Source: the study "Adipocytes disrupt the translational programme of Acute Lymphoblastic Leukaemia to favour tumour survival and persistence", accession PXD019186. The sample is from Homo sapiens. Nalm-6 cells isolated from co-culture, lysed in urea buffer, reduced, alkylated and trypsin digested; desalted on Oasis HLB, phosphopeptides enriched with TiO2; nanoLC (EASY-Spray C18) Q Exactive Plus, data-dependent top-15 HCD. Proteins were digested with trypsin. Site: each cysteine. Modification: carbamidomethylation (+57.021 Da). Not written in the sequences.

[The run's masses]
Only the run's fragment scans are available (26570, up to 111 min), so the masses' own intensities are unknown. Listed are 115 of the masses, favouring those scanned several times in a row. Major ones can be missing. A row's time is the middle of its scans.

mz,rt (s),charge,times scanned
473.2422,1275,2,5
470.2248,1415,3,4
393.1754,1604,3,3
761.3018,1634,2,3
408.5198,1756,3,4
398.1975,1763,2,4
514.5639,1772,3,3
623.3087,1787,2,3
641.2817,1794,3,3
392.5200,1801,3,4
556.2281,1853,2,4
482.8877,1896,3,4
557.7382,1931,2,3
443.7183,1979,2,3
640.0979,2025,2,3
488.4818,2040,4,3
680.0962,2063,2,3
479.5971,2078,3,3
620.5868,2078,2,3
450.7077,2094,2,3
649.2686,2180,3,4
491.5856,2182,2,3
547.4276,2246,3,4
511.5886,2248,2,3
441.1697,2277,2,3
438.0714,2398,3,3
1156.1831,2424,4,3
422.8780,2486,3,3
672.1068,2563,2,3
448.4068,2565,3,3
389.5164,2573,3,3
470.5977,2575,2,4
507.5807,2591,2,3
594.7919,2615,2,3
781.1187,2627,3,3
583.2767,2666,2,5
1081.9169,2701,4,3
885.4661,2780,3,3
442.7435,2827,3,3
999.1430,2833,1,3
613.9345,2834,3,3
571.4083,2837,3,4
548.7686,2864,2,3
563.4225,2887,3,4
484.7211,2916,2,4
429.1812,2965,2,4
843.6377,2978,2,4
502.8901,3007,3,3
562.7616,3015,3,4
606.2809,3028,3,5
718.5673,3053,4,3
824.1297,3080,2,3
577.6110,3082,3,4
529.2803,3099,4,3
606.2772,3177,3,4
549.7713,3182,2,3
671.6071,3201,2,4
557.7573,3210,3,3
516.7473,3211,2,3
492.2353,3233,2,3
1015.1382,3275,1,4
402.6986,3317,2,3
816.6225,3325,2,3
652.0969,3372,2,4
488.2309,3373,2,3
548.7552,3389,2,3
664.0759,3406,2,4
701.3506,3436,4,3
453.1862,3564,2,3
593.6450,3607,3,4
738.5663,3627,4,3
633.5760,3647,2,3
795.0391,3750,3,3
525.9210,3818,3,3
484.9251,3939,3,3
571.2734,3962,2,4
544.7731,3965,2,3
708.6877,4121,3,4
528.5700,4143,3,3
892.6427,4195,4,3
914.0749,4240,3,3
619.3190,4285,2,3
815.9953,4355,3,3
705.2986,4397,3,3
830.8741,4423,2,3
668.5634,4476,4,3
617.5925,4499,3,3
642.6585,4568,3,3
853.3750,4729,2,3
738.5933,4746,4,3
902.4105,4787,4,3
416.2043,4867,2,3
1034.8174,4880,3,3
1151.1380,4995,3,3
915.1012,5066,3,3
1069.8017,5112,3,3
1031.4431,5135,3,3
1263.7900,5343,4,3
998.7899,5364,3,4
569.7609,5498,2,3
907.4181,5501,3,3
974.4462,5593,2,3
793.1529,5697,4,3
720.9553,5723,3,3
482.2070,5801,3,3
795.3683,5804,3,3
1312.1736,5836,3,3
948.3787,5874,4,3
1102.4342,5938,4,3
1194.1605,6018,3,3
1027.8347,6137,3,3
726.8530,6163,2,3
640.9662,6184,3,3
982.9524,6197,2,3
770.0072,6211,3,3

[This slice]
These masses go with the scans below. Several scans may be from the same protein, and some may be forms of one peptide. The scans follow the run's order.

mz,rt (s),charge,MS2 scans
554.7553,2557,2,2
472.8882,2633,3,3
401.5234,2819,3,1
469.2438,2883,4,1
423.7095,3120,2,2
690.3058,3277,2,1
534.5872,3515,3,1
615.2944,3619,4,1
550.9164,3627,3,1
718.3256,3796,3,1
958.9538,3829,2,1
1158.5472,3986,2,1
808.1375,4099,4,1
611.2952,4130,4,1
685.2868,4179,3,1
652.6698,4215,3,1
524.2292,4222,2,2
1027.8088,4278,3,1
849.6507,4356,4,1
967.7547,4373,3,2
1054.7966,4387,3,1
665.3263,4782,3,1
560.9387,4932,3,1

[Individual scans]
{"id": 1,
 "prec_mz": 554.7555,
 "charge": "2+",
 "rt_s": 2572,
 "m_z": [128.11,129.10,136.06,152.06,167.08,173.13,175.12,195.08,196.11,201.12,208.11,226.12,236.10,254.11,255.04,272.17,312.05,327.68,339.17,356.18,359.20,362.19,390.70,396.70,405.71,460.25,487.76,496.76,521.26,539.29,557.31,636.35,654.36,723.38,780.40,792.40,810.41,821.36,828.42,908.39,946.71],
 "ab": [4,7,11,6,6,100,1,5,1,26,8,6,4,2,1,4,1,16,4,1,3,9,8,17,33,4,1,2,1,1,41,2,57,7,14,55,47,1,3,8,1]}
Sequence: TVSS(ph)PPTSPR
Estimated confidence: 99%
Protein: Signal recognition particle subunit SRP72 (SRP72, O76094)
Interpreted peaks: 173.13 a2, 201.12 b2, 255.04 SS(ph) internal, 272.17 y2, 327.68 y6 2+, 359.20 y3, 362.19 y7-H3PO4 2+, 405.71 y8-H3PO4 2+, 460.25 y4, 539.29 y5-H2O, 557.31 y5, 636.35 y6-H2O, 654.36 y6, 723.38 y7-H3PO4, 810.41 y8-H3PO4, 821.36 y7, 908.39 y8

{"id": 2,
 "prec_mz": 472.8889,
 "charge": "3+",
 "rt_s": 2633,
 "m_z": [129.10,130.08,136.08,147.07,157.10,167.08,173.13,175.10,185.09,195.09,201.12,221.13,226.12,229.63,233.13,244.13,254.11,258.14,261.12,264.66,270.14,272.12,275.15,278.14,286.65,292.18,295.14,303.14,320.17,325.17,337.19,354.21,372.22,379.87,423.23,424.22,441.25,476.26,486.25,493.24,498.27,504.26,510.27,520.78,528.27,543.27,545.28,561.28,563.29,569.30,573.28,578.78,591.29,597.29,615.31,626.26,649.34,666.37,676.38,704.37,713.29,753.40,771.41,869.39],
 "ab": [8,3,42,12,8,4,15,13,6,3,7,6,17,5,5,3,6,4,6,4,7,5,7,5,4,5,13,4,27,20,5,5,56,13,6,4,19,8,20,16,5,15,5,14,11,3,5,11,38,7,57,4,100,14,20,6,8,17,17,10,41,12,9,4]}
Sequence: RYPSSISSS(ph)PQK
Estimated confidence: 95%
Protein: Ubiquitin-associated protein 2-like (UBAP2L, Q14157)
Interpreted peaks: 129.10 y1-H2O, 130.08 y1-NH3, 136.08 imm Y, 167.08 PS-H2O internal, 173.13 SI-CO internal, 185.09 PS internal, 201.12 SI internal, 221.13 y4-H3PO4 2+, 226.12 PQ internal, 233.13 YP-CO internal, 254.11 PSS-H2O internal, 258.14 y2-NH3, 261.12 YP internal, 272.12 PSS internal, 292.18 a2, 303.14 b2-NH3, 320.17 b2, 354.21 y3-H2O, 372.22 y3, 441.25 y4-H3PO4, 476.26 a4, 486.25 b4-H2O, 504.26 b4, 563.29 a5, 573.28 b5-H2O, 591.29 b5, 615.31 y6-H3PO4, 626.26 y5, 676.38 a6, 704.37 b6, 713.29 y6

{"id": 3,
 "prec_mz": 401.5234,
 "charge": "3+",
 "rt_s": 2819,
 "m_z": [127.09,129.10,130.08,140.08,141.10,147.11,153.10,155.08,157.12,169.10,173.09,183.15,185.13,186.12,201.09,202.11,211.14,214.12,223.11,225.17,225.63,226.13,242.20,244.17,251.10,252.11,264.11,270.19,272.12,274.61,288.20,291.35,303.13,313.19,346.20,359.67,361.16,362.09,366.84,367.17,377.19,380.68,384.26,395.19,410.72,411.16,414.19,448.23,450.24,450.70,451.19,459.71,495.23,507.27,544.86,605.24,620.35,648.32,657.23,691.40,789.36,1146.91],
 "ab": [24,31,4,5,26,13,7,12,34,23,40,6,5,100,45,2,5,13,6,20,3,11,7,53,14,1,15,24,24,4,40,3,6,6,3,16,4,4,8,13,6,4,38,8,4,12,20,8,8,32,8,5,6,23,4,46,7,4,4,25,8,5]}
Sequence: NVAEALGHS(ph)PK
Estimated confidence: 99%
Protein: Interferon regulatory factor 2-binding protein 1 (IRF2BP1, Q8IU81)
Interpreted peaks: 129.10 y1-H2O, 147.11 y1, 173.09 AE-CO internal, 185.13 AL internal, 186.12 a2, 201.09 AE internal, 214.12 b2, 225.63 y4-H3PO4 2+, 244.17 y2, 272.12 AEA internal, 274.61 y4 2+, 303.13 y5 2+, 313.19 y3-H3PO4, 346.20 y7-H3PO4 2+, 359.67 y6 2+, 362.09 GHS(ph) internal, 395.19 y7 2+, 410.72 y8-H3PO4 2+, 411.16 y3, 450.24 y4-H3PO4, 450.70 y8-H2O 2+, 451.19 y8-NH3 2+, 459.71 y8 2+, 495.23 y9 2+, 507.27 y5-H3PO4, 605.24 y5, 620.35 y6-H3PO4, 789.36 y7

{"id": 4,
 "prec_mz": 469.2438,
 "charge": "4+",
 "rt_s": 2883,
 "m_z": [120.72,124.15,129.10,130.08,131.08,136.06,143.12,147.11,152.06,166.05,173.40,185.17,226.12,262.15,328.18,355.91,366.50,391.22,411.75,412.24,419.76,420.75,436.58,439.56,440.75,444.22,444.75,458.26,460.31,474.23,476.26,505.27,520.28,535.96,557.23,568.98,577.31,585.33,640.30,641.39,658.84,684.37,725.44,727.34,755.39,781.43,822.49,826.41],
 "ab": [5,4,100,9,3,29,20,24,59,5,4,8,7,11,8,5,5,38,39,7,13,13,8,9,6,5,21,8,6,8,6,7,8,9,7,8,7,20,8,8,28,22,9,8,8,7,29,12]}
Sequence: no peptide assigned

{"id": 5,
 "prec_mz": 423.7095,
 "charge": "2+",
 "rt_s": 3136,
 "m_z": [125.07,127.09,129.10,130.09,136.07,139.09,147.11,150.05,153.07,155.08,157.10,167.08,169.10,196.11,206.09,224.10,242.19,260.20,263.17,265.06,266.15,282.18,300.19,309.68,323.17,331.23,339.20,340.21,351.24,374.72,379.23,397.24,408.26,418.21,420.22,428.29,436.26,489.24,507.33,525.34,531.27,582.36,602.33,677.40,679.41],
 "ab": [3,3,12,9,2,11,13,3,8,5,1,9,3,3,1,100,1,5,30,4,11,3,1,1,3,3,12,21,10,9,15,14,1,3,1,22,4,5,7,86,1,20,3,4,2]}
Sequence: S(ph)PGPPALK
Estimated confidence: 99%
Protein: Interferon regulatory factor 2-binding protein 1 (IRF2BP1, Q8IU81)
Interpreted peaks: 127.09 PG-CO internal, 129.10 y1-H2O, 130.09 y1-NH3, 147.11 y1, 155.08 PG internal, 167.08 b2-H3PO4, 169.10 PA internal, 224.10 b3-H3PO4, 242.19 y2-H2O, 260.20 y2, 263.17 y5 2+, 265.06 b2, 266.15 PPA internal, 282.18 PAL internal, 323.17 GPPA internal, 331.23 y3, 340.21 y7 2+, 374.72 prec-H3PO4 2+, 379.23 PPAL internal, 418.21 b5-H3PO4, 420.22 PGPPA internal, 428.29 y4, 489.24 b6-H3PO4, 525.34 y5, 582.36 y6, 602.33 b7-H3PO4, 679.41 y7

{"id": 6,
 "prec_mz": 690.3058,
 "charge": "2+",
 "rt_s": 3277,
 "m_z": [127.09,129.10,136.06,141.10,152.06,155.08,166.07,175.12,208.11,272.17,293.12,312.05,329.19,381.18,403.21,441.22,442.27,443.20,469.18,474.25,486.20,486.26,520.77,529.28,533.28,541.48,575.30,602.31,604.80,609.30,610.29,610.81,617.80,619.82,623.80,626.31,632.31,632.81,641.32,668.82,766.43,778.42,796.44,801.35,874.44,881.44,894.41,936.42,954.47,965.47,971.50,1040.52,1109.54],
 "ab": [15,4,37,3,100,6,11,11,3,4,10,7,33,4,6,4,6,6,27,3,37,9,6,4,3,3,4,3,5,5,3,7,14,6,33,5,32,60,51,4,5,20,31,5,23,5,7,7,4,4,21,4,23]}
Sequence: GPSS(ph)PPTTTAPMR
Estimated confidence: 95%
Protein: DNA helicase MCM9 (MCM9, Q9NXL9)
Interpreted peaks: 127.09 a2, 155.08 b2, 175.12 y1, 403.21 y3, 474.25 y4, 520.77 y10-H3PO4 2+, 575.30 y5, 641.32 prec-H3PO4 2+, 874.44 y8, 954.47 y9-NH3, 971.50 y9, 1040.52 y10-H3PO4

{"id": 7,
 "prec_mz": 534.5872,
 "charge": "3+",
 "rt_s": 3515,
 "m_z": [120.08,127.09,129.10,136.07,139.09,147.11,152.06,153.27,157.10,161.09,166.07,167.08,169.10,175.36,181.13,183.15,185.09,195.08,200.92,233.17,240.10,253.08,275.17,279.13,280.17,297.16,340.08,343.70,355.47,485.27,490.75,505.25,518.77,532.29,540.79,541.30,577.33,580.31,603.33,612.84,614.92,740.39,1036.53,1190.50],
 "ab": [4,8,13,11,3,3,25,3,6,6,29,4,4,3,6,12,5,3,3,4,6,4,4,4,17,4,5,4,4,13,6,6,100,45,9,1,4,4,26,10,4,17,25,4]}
Sequence: TSS(ph)PIPAQHAPRPY
Estimated confidence: 60%
Other contenders: TS(ph)SPIPAQHAPRPY 20%; T(ph)SSPIPAQHAPRPY 10%
Protein: E3 ubiquitin-protein ligase RNF31 (RNF31, Q96EP0)
Interpreted peaks (best match): 161.09 a2, 169.10 PA internal, 279.13 y2, 297.16 PAQ internal, 505.25 PAQHA internal, 518.77 y9 2+, 532.29 y4, 603.33 y5, 740.39 y6, 1036.53 y9

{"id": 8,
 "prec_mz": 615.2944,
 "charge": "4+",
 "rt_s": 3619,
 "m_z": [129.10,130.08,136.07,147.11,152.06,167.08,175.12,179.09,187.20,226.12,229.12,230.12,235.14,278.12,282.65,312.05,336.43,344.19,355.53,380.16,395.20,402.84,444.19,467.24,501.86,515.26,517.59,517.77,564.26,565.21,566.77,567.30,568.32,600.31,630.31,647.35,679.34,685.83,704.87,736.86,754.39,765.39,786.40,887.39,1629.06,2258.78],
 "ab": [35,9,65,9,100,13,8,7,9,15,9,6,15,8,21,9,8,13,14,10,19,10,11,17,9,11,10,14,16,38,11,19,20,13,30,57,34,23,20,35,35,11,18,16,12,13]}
Sequence: SRS(ph)PGPPQVDGTPTM(ox)SLERPPR
Estimated confidence: 65%
Other contenders: S(ph)RSPGPPQVDGTPTM(ox)SLERPPR 25%
Protein: Phosphoinositide 3-kinase adapter protein 1 (PIK3AP1, Q6ZUJ8)
Interpreted peaks (best match): 175.12 y1, 282.65 b6-H3PO4 2+, 380.16 b7 2+, 395.20 b8-H3PO4 2+, 444.19 b8 2+, 467.24 b5-H3PO4, 565.21 b5, 600.31 y10 2+, 647.35 y12-CH4SO 2+, 679.34 y12 2+, 736.86 y13 2+, 754.39 y14-CH4SO 2+, 786.40 y14 2+, 887.39 b8

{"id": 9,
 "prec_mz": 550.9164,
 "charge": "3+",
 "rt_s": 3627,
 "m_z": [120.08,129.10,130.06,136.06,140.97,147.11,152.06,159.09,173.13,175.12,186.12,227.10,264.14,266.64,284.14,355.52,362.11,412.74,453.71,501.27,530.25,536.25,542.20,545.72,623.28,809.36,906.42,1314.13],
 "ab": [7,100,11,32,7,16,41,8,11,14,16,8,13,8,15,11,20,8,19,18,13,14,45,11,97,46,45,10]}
Sequence: GKPPS(ph)PTPWSGSNMK
Estimated confidence: 80%
Other contenders: GKPPSPT(ph)PWSGSNMK 5%
Protein: Centrosomal protein CCDC61 (CCDC61, Q9Y6R9)
Interpreted peaks (best match): 129.10 y1-H2O, 147.11 y1, 159.09 imm W, 186.12 b2, 362.11 PPS(ph) internal, 453.71 y8 2+, 536.25 y5, 623.28 y6, 809.36 y7, 906.42 y8

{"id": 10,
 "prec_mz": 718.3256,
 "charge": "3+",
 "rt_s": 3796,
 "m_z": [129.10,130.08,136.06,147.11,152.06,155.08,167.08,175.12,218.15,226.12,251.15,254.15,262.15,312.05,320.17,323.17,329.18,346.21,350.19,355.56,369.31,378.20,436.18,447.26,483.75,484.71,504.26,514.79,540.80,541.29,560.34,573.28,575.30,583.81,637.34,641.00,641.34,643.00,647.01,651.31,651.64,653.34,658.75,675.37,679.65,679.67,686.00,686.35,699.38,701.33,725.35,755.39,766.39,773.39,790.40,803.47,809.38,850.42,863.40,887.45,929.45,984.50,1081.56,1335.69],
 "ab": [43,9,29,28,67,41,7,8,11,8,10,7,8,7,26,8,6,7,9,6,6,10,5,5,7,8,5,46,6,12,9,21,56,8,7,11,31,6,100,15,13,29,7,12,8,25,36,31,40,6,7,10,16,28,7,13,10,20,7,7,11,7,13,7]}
Sequence: RYPSS(ph)ISSS(ph)PQKDLTQAK
Estimated confidence: 60%
Other contenders: RYPSS(ph)ISS(ph)SPQKDLTQAK 10%; RYPSSIS(ph)SS(ph)PQKDLTQAK 10%; RYPS(ph)SISSS(ph)PQKDLTQAK 5%
Protein: Ubiquitin-associated protein 2-like (UBAP2L, Q14157)
Interpreted peaks (best match): 129.10 y1-H2O, 130.08 y1-NH3, 147.11 y1, 218.15 y2, 320.17 b2, 329.18 y3-NH3, 346.21 y3, 447.26 y4, 504.26 b4, 514.79 y9 2+, 560.34 y5, 573.28 b5-H3PO4, 675.37 y6, 686.35 b6-H3PO4, 773.39 b7-H3PO4, 803.47 y7

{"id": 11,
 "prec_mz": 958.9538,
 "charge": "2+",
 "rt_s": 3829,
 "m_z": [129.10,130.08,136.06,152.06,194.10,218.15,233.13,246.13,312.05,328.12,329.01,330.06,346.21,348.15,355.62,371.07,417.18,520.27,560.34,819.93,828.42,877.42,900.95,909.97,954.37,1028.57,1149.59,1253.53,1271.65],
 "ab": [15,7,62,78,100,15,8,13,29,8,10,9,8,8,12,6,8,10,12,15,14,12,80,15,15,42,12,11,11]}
Sequence: YPSSISSS(ph)PQKDLTQAK
Estimated confidence: 55%
Other contenders: YPSSIS(ph)SSPQKDLTQAK 15%; YPSS(ph)ISSSPQKDLTQAK 10%; YPSSISS(ph)SPQKDLTQAK 10%
Protein: Ubiquitin-associated protein 2-like (UBAP2L, Q14157)
Interpreted peaks (best match): 129.10 y1-H2O, 130.08 y1-NH3, 218.15 y2, 233.13 a2, 346.21 y3, 348.15 b3, 417.18 b4-H2O, 560.34 y5, 877.42 y16 2+, 909.97 prec-H3PO4 2+, 1028.57 y9, 1271.65 y12-H3PO4

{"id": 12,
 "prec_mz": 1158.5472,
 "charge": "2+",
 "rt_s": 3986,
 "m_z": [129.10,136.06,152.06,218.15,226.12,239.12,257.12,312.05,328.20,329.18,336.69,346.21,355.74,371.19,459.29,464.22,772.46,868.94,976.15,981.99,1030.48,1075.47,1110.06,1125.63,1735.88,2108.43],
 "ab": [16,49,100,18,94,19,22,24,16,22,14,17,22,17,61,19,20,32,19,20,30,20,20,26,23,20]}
Sequence: QQPQPSQTES(ph)PQEAQIIQAK
Estimated confidence: 75%
Other contenders: QQPQPSQT(ph)ESPQEAQIIQAK 10%; QQPQPS(ph)QTESPQEAQIIQAK 5%
Protein: G1/S-specific cyclin-E2 (CCNE2, O96020)
Interpreted peaks (best match): 129.10 y1-H2O, 218.15 y2, 239.12 b2-H2O, 257.12 b2, 328.20 y3-H2O, 329.18 y3-NH3, 346.21 y3, 459.29 y4, 464.22 b4-H2O, 868.94 y16-H3PO4 2+, 1030.48 y18 2+, 1125.63 y10

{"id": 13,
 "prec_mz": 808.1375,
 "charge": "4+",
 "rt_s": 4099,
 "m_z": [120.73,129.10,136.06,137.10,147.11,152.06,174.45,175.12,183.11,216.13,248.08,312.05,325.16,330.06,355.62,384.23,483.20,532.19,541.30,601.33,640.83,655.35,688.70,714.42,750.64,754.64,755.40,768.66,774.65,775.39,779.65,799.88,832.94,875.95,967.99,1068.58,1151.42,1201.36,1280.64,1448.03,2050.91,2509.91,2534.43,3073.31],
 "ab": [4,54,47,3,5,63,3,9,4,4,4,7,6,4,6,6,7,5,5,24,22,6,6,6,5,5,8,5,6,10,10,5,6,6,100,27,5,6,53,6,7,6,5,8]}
Sequence: QGRPS(ph)PTS(ph)PVKPSSPASKPDGPAELPLTDR
Estimated confidence: 45%
Other contenders: QGRPSPT(ph)S(ph)PVKPSSPASKPDGPAELPLTDR 5%; QGRPS(ph)PT(ph)SPVKPSSPASKPDGPAELPLTDR 5%
Protein: Rap guanine nucleotide exchange factor 1 (RAPGEF1, Q13905), if the peptide is right
Interpreted peaks (best match): 175.12 y1, 216.13 SK internal, 325.16 b3-NH3, 384.23 PASK internal, 601.33 y5, 640.83 y12 2+, 714.42 y6, 775.39 y15-NH3 2+, 875.95 y17 2+, 967.99 y19 2+, 1068.58 y10, 1280.64 y12

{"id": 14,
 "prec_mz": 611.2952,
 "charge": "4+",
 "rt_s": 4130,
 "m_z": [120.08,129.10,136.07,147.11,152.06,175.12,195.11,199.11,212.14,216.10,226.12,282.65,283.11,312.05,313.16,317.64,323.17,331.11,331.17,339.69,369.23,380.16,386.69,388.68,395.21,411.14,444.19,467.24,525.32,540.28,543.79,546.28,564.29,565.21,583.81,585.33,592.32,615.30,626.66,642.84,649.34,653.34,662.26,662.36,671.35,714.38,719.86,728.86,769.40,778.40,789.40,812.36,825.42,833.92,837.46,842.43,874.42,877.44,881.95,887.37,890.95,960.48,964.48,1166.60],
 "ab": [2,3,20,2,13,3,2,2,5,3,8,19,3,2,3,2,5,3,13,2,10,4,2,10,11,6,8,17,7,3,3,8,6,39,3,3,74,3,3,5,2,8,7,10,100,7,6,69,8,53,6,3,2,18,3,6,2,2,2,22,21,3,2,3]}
Sequence: SRS(ph)PGPPQVDGTPTMSLERPPR
Estimated confidence: 80%
Other contenders: S(ph)RSPGPPQVDGTPTMSLERPPR 20%
Protein: Phosphoinositide 3-kinase adapter protein 1 (PIK3AP1, Q6ZUJ8)
Interpreted peaks (best match): 175.12 y1, 195.11 PP internal, 199.11 TP internal, 226.12 PQ internal, 282.65 b6-H3PO4 2+, 283.11 b5 2+, 313.16 b3-H3PO4, 323.17 PPQ internal, 331.17 b7-H3PO4 2+, 369.23 y3, 380.16 b7 2+, 395.21 y10 3+, 411.14 b3, 444.19 b8 2+, 467.24 b5-H3PO4, 525.32 y4, 543.79 y9 2+, 564.29 b6-H3PO4, 565.21 b5, 583.81 y10-NH3 2+, 592.32 y10 2+, 626.66 y17 3+, 642.84 y11 2+, 662.26 b6, 671.35 y12 2+, 719.86 y13-H2O 2+, 728.86 y13 2+, 769.40 y14-H2O 2+, 778.40 y14 2+, 789.40 b8-H3PO4, 833.92 y15-NH3 2+, 837.46 y7-NH3, 842.43 y15 2+, 881.95 y16-H2O 2+, 887.37 b8, 890.95 y16 2+, 1166.60 y10-NH3

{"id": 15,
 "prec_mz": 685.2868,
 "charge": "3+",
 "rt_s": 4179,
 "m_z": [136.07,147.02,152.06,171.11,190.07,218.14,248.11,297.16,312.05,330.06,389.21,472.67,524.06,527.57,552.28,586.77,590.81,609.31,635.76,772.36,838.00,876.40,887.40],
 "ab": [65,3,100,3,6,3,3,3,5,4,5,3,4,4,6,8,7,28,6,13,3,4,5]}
Sequence: IGGDAGTS(ph)LNSNDYGYGGQK
Estimated confidence: 40%
Other contenders: IGGDAGTSLNS(ph)NDYGYGGQK 30%; IGGDAGT(ph)SLNSNDYGYGGQK 20%
Protein: Far upstream element-binding protein 1 (FUBP1, Q96AE4)
Interpreted peaks (best match): 171.11 b2, 389.21 y4, 552.28 y5, 609.31 y6, 772.36 y7, 887.40 y8

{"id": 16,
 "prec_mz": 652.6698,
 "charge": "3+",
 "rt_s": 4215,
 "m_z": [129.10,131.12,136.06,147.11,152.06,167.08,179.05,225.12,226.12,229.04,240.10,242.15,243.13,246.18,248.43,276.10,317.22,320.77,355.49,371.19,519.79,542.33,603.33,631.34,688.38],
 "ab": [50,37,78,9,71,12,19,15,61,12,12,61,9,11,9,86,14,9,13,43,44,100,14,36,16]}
Sequence: LQELLGPS(ph)PQRDPQAVK
Estimated confidence: 99%
Protein: Zinc finger protein 263 (ZNF263, O14978)
Interpreted peaks: 129.10 y1-H2O, 147.11 y1, 225.12 b2-NH3, 242.15 b2, 246.18 y2, 317.22 y3, 371.19 b3, 519.79 y9 2+, 542.33 y5, 631.34 y12-H3PO4 2+

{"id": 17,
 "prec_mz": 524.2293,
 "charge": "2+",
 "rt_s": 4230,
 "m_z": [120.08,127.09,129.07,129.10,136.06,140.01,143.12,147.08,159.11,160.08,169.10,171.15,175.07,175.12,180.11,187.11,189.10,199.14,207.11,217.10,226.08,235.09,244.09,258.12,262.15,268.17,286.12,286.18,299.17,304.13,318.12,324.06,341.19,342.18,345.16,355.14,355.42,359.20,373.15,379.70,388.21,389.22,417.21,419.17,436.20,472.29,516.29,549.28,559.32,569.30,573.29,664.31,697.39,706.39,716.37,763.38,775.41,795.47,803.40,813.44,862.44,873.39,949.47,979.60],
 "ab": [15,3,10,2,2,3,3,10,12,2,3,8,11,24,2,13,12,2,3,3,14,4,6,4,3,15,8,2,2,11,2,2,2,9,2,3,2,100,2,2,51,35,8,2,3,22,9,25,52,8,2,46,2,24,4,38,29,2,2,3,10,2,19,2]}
Sequence: SSS(ph)FSLPSR
Estimated confidence: 99%
Protein: Protein FAM53B (FAM53B, Q14153)
Interpreted peaks: 120.08 imm F, 147.08 a2, 175.07 b2, 175.12 y1, 244.09 b3-H3PO4, 262.15 y2, 324.06 b3-H2O, 341.19 y3-H2O, 342.18 y3-NH3, 359.20 y3, 388.21 y7-H3PO4 2+, 472.29 y4, 559.32 y5, 706.39 y6, 775.41 y7-H3PO4, 862.44 y8-H3PO4, 873.39 y7

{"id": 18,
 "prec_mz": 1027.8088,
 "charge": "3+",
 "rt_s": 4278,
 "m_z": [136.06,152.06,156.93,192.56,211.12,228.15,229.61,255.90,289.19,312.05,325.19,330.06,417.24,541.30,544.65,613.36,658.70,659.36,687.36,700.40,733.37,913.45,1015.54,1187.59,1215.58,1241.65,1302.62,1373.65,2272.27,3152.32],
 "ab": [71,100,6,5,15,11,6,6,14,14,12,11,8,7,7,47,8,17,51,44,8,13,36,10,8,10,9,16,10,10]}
Sequence: ARPSQFPEQSSSAQQNGS(ph)VSDISPVQAAK
Estimated confidence: 85%
Protein: Kinesin-like protein KIF2A (KIF2A, O00139)
Interpreted peaks: 211.12 b2-NH3, 228.15 b2, 289.19 y3, 325.19 PVQ internal, 417.24 y4, 613.36 y6, 659.36 a6, 687.36 b6, 700.40 y7, 913.45 b8, 1015.54 y10, 1187.59 a11, 1215.58 b11, 1302.62 b12, 1373.65 b13

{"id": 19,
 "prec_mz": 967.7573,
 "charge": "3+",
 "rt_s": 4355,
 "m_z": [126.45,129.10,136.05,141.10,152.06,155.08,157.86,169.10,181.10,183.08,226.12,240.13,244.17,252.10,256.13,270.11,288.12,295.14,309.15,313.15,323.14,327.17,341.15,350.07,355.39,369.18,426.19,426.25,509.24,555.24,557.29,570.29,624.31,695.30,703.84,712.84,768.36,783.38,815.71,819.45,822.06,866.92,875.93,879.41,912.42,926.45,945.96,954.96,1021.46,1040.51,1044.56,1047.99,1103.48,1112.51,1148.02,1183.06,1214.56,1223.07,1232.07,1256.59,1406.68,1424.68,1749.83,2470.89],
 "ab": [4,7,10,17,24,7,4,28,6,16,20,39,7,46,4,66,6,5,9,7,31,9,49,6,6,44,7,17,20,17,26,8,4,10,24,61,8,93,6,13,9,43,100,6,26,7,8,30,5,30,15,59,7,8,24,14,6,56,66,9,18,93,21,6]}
Sequence: (ac)-S(ph)ASAPAAEGEGTPTQPASEKEPEMPGPR
Estimated confidence: 80%
Other contenders: (ac)-SAS(ph)APAAEGEGTPTQPASEKEPEMPGPR 20%
Protein: Protein DEK (DEK, P35659)
Interpreted peaks (best match): 141.10 AP-CO internal, 155.08 PG internal, 169.10 AP internal, 183.08 b2-H3PO4, 226.12 QP internal, 240.13 APA internal, 270.11 b3-H3PO4, 288.12 EGT internal, 309.15 PTQ-H2O internal, 327.17 PTQ internal, 341.15 b4-H3PO4, 350.07 b3-H2O, 369.18 PAAE internal, 426.19 PAAEG internal, 426.25 y4, 509.24 b6-H3PO4, 555.24 PAAEGE internal, 557.29 y5, 703.84 y13-H2O 2+, 712.84 y13 2+, 768.36 y14-NH3 2+, 783.38 y7, 866.92 y16-H2O 2+, 875.93 y16 2+, 912.42 y8, 926.45 y17 2+, 945.96 y18-H2O 2+, 954.96 y18 2+, 1040.51 y9, 1047.99 y20 2+, 1112.51 y21 2+, 1148.02 y22 2+, 1223.07 y24-H2O 2+, 1232.07 y24 2+, 1256.59 y11, 1406.68 y13-H2O, 1424.68 y13

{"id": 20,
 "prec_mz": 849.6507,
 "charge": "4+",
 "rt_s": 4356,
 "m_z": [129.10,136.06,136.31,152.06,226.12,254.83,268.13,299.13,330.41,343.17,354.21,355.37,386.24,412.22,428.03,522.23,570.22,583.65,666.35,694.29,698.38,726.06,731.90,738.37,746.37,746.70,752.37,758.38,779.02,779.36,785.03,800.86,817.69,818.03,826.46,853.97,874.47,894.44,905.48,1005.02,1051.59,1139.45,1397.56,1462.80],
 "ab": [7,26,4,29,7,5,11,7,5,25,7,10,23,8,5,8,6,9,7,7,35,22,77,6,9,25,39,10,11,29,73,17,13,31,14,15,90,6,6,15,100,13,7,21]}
Sequence: ATS(ph)PLCTSTASMVSSSPSTPSNIPQKPSQPAAK
Estimated confidence: 35%
Other contenders: ATSPLCTS(ph)TASMVSSSPSTPSNIPQKPSQPAAK 5%; AT(ph)SPLCTSTASMVSSSPSTPSNIPQKPSQPAAK 5%
Protein: CAP-Gly domain-containing linker protein 1 (CLIP1, P30622), if the peptide is right
Interpreted peaks (best match): 129.10 y1-H2O, 299.13 PSN internal, 354.21 PQK internal, 386.24 y4, 412.22 PSNI internal, 666.35 PQKPSQ internal, 698.38 y7, 731.90 y14 2+, 874.47 y17 2+, 1005.02 y20 2+, 1051.59 y10, 1462.80 y14

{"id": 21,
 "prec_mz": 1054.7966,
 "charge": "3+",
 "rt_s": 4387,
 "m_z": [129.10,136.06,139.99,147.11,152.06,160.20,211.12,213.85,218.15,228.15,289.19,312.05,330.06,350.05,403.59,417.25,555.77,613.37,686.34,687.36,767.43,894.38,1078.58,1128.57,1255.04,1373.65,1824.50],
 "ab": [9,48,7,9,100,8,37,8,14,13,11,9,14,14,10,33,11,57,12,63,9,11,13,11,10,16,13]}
Relative to scan 18, the neutral mass is about 80.96 Da heavier. Recurring here: that scan's b2, b6, b13, y3, y4 and y6.
Sequence: ARPSQFPEQSSSAQQN(deam)GS(ph)VS(ph)DISPVQAAK
Estimated confidence: 60%
Other contenders: ARPSQFPEQSSSAQQNGSVS(ph)DIS(ph)PVQAAK selected as M+1 10%; ARPSQFPEQSSSAQQNGS(ph)VSDIS(ph)PVQAAK selected as M+1 10%
Protein: Kinesin-like protein KIF2A (KIF2A, O00139), if the peptide is right
Interpreted peaks (best match): 129.10 y1-H2O, 147.11 y1, 211.12 b2-NH3, 218.15 y2, 228.15 b2, 289.19 y3, 417.25 y4, 555.77 b10-H2O 2+, 613.37 y6, 687.36 b6, 1373.65 b13

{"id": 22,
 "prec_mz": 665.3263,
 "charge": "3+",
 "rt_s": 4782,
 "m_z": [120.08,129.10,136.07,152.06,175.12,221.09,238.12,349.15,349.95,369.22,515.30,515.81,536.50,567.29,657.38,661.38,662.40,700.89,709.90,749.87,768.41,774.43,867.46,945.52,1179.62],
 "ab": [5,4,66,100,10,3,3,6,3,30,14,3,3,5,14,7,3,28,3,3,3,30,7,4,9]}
Sequence: YGQFSGLNPGGRPIT(ph)PPR
Estimated confidence: 90%
Protein: Serine/threonine-protein phosphatase PP1-alpha catalytic subunit (PPP1CA, P62136)
Interpreted peaks: 120.08 imm F, 175.12 y1, 221.09 b2, 349.15 b3, 369.22 y3, 515.30 y10-H3PO4 2+, 657.38 y13-H3PO4 2+, 662.40 y6-H3PO4, 700.89 y14-H3PO4 2+, 774.43 y15-H3PO4 2+

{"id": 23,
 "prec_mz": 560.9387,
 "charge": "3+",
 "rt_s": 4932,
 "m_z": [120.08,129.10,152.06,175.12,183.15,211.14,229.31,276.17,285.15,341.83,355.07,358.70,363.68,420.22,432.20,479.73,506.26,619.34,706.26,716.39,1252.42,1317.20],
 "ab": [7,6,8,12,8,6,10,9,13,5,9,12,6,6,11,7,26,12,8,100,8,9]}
Sequence: LSQMQS(ph)PIPLTETR
Estimated confidence: 75%
Other contenders: LS(ph)QMQSPIPLTETR 10%
Protein: Cytoplasmic tRNA 2-thiolation protein 2 (CTU2, Q2VPK5)
Interpreted peaks (best match): 175.12 y1, 183.15 PI-CO internal, 211.14 PI internal, 276.17 y2, 358.70 y6 2+, 506.26 y4, 619.34 y5, 716.39 y6

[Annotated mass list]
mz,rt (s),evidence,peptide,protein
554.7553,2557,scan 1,TVSS(ph)PPTSPR,SRP72
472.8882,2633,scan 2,RYPSSISSS(ph)PQK,UBAP2L
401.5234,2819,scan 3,NVAEALGHS(ph)PK,IRF2BP1
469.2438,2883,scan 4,unknown,-
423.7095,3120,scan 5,S(ph)PGPPALK,IRF2BP1
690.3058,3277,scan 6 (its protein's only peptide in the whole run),GPSS(ph)PPTTTAPMR,MCM9 (rests on one peptide)
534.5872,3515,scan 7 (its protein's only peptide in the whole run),TSS(ph)PIPAQHAPRPY (site uncertain),RNF31 (rests on one peptide)
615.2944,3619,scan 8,SRS(ph)PGPPQVDGTPTM(ox)SLERPPR (site uncertain),PIK3AP1
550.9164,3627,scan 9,GKPPS(ph)PTPWSGSNMK (site uncertain),CCDC61
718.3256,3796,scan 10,RYPSS(ph)ISSS(ph)PQKDLTQAK (site uncertain),UBAP2L
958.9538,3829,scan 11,YPSSISSS(ph)PQKDLTQAK (site uncertain),UBAP2L
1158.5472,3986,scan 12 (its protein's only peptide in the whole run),QQPQPSQTES(ph)PQEAQIIQAK (site uncertain),CCNE2 (rests on one peptide)
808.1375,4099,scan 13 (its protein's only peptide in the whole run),QGRPS(ph)PTS(ph)PVKPSSPASKPDGPAELPLTDR (only a guess),"RAPGEF1, if the peptide is right (rests on one peptide)"
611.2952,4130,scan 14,SRS(ph)PGPPQVDGTPTMSLERPPR (site uncertain),PIK3AP1
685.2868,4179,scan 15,IGGDAGTS(ph)LNSNDYGYGGQK (site uncertain),FUBP1
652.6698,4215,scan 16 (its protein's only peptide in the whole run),LQELLGPS(ph)PQRDPQAVK,ZNF263 (rests on one peptide)
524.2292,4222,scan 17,SSS(ph)FSLPSR,FAM53B
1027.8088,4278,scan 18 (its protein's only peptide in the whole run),ARPSQFPEQSSSAQQNGS(ph)VSDISPVQAAK,KIF2A (rests on one peptide)
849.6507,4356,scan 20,ATS(ph)PLCTSTASMVSSSPSTPSNIPQKPSQPAAK (only a guess),"CLIP1, if the peptide is right"
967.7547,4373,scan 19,(ac)-S(ph)ASAPAAEGEGTPTQPASEKEPEMPGPR (site uncertain),DEK
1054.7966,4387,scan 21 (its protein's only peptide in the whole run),ARPSQFPEQSSSAQQN(deam)GS(ph)VS(ph)DISPVQAAK (uncertain),"KIF2A, if the peptide is right (rests on one peptide)"
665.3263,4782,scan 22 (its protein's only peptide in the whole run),YGQFSGLNPGGRPIT(ph)PPR,PPP1CA (rests on one peptide)
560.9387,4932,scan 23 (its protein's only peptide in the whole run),LSQMQS(ph)PIPLTETR (site uncertain),CTU2 (rests on one peptide)

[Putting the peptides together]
- Scans 2, 10 and 11: 3 peptides of Ubiquitin-associated protein 2-like (UBAP2L, Q14157). These scans cover residues 601-618 of its 1087 residues.
- Scans 3 and 5: 2 peptides of Interferon regulatory factor 2-binding protein 1 (IRF2BP1, Q8IU81). These scans cover residues 66-73 and 428-438 of its 584 residues.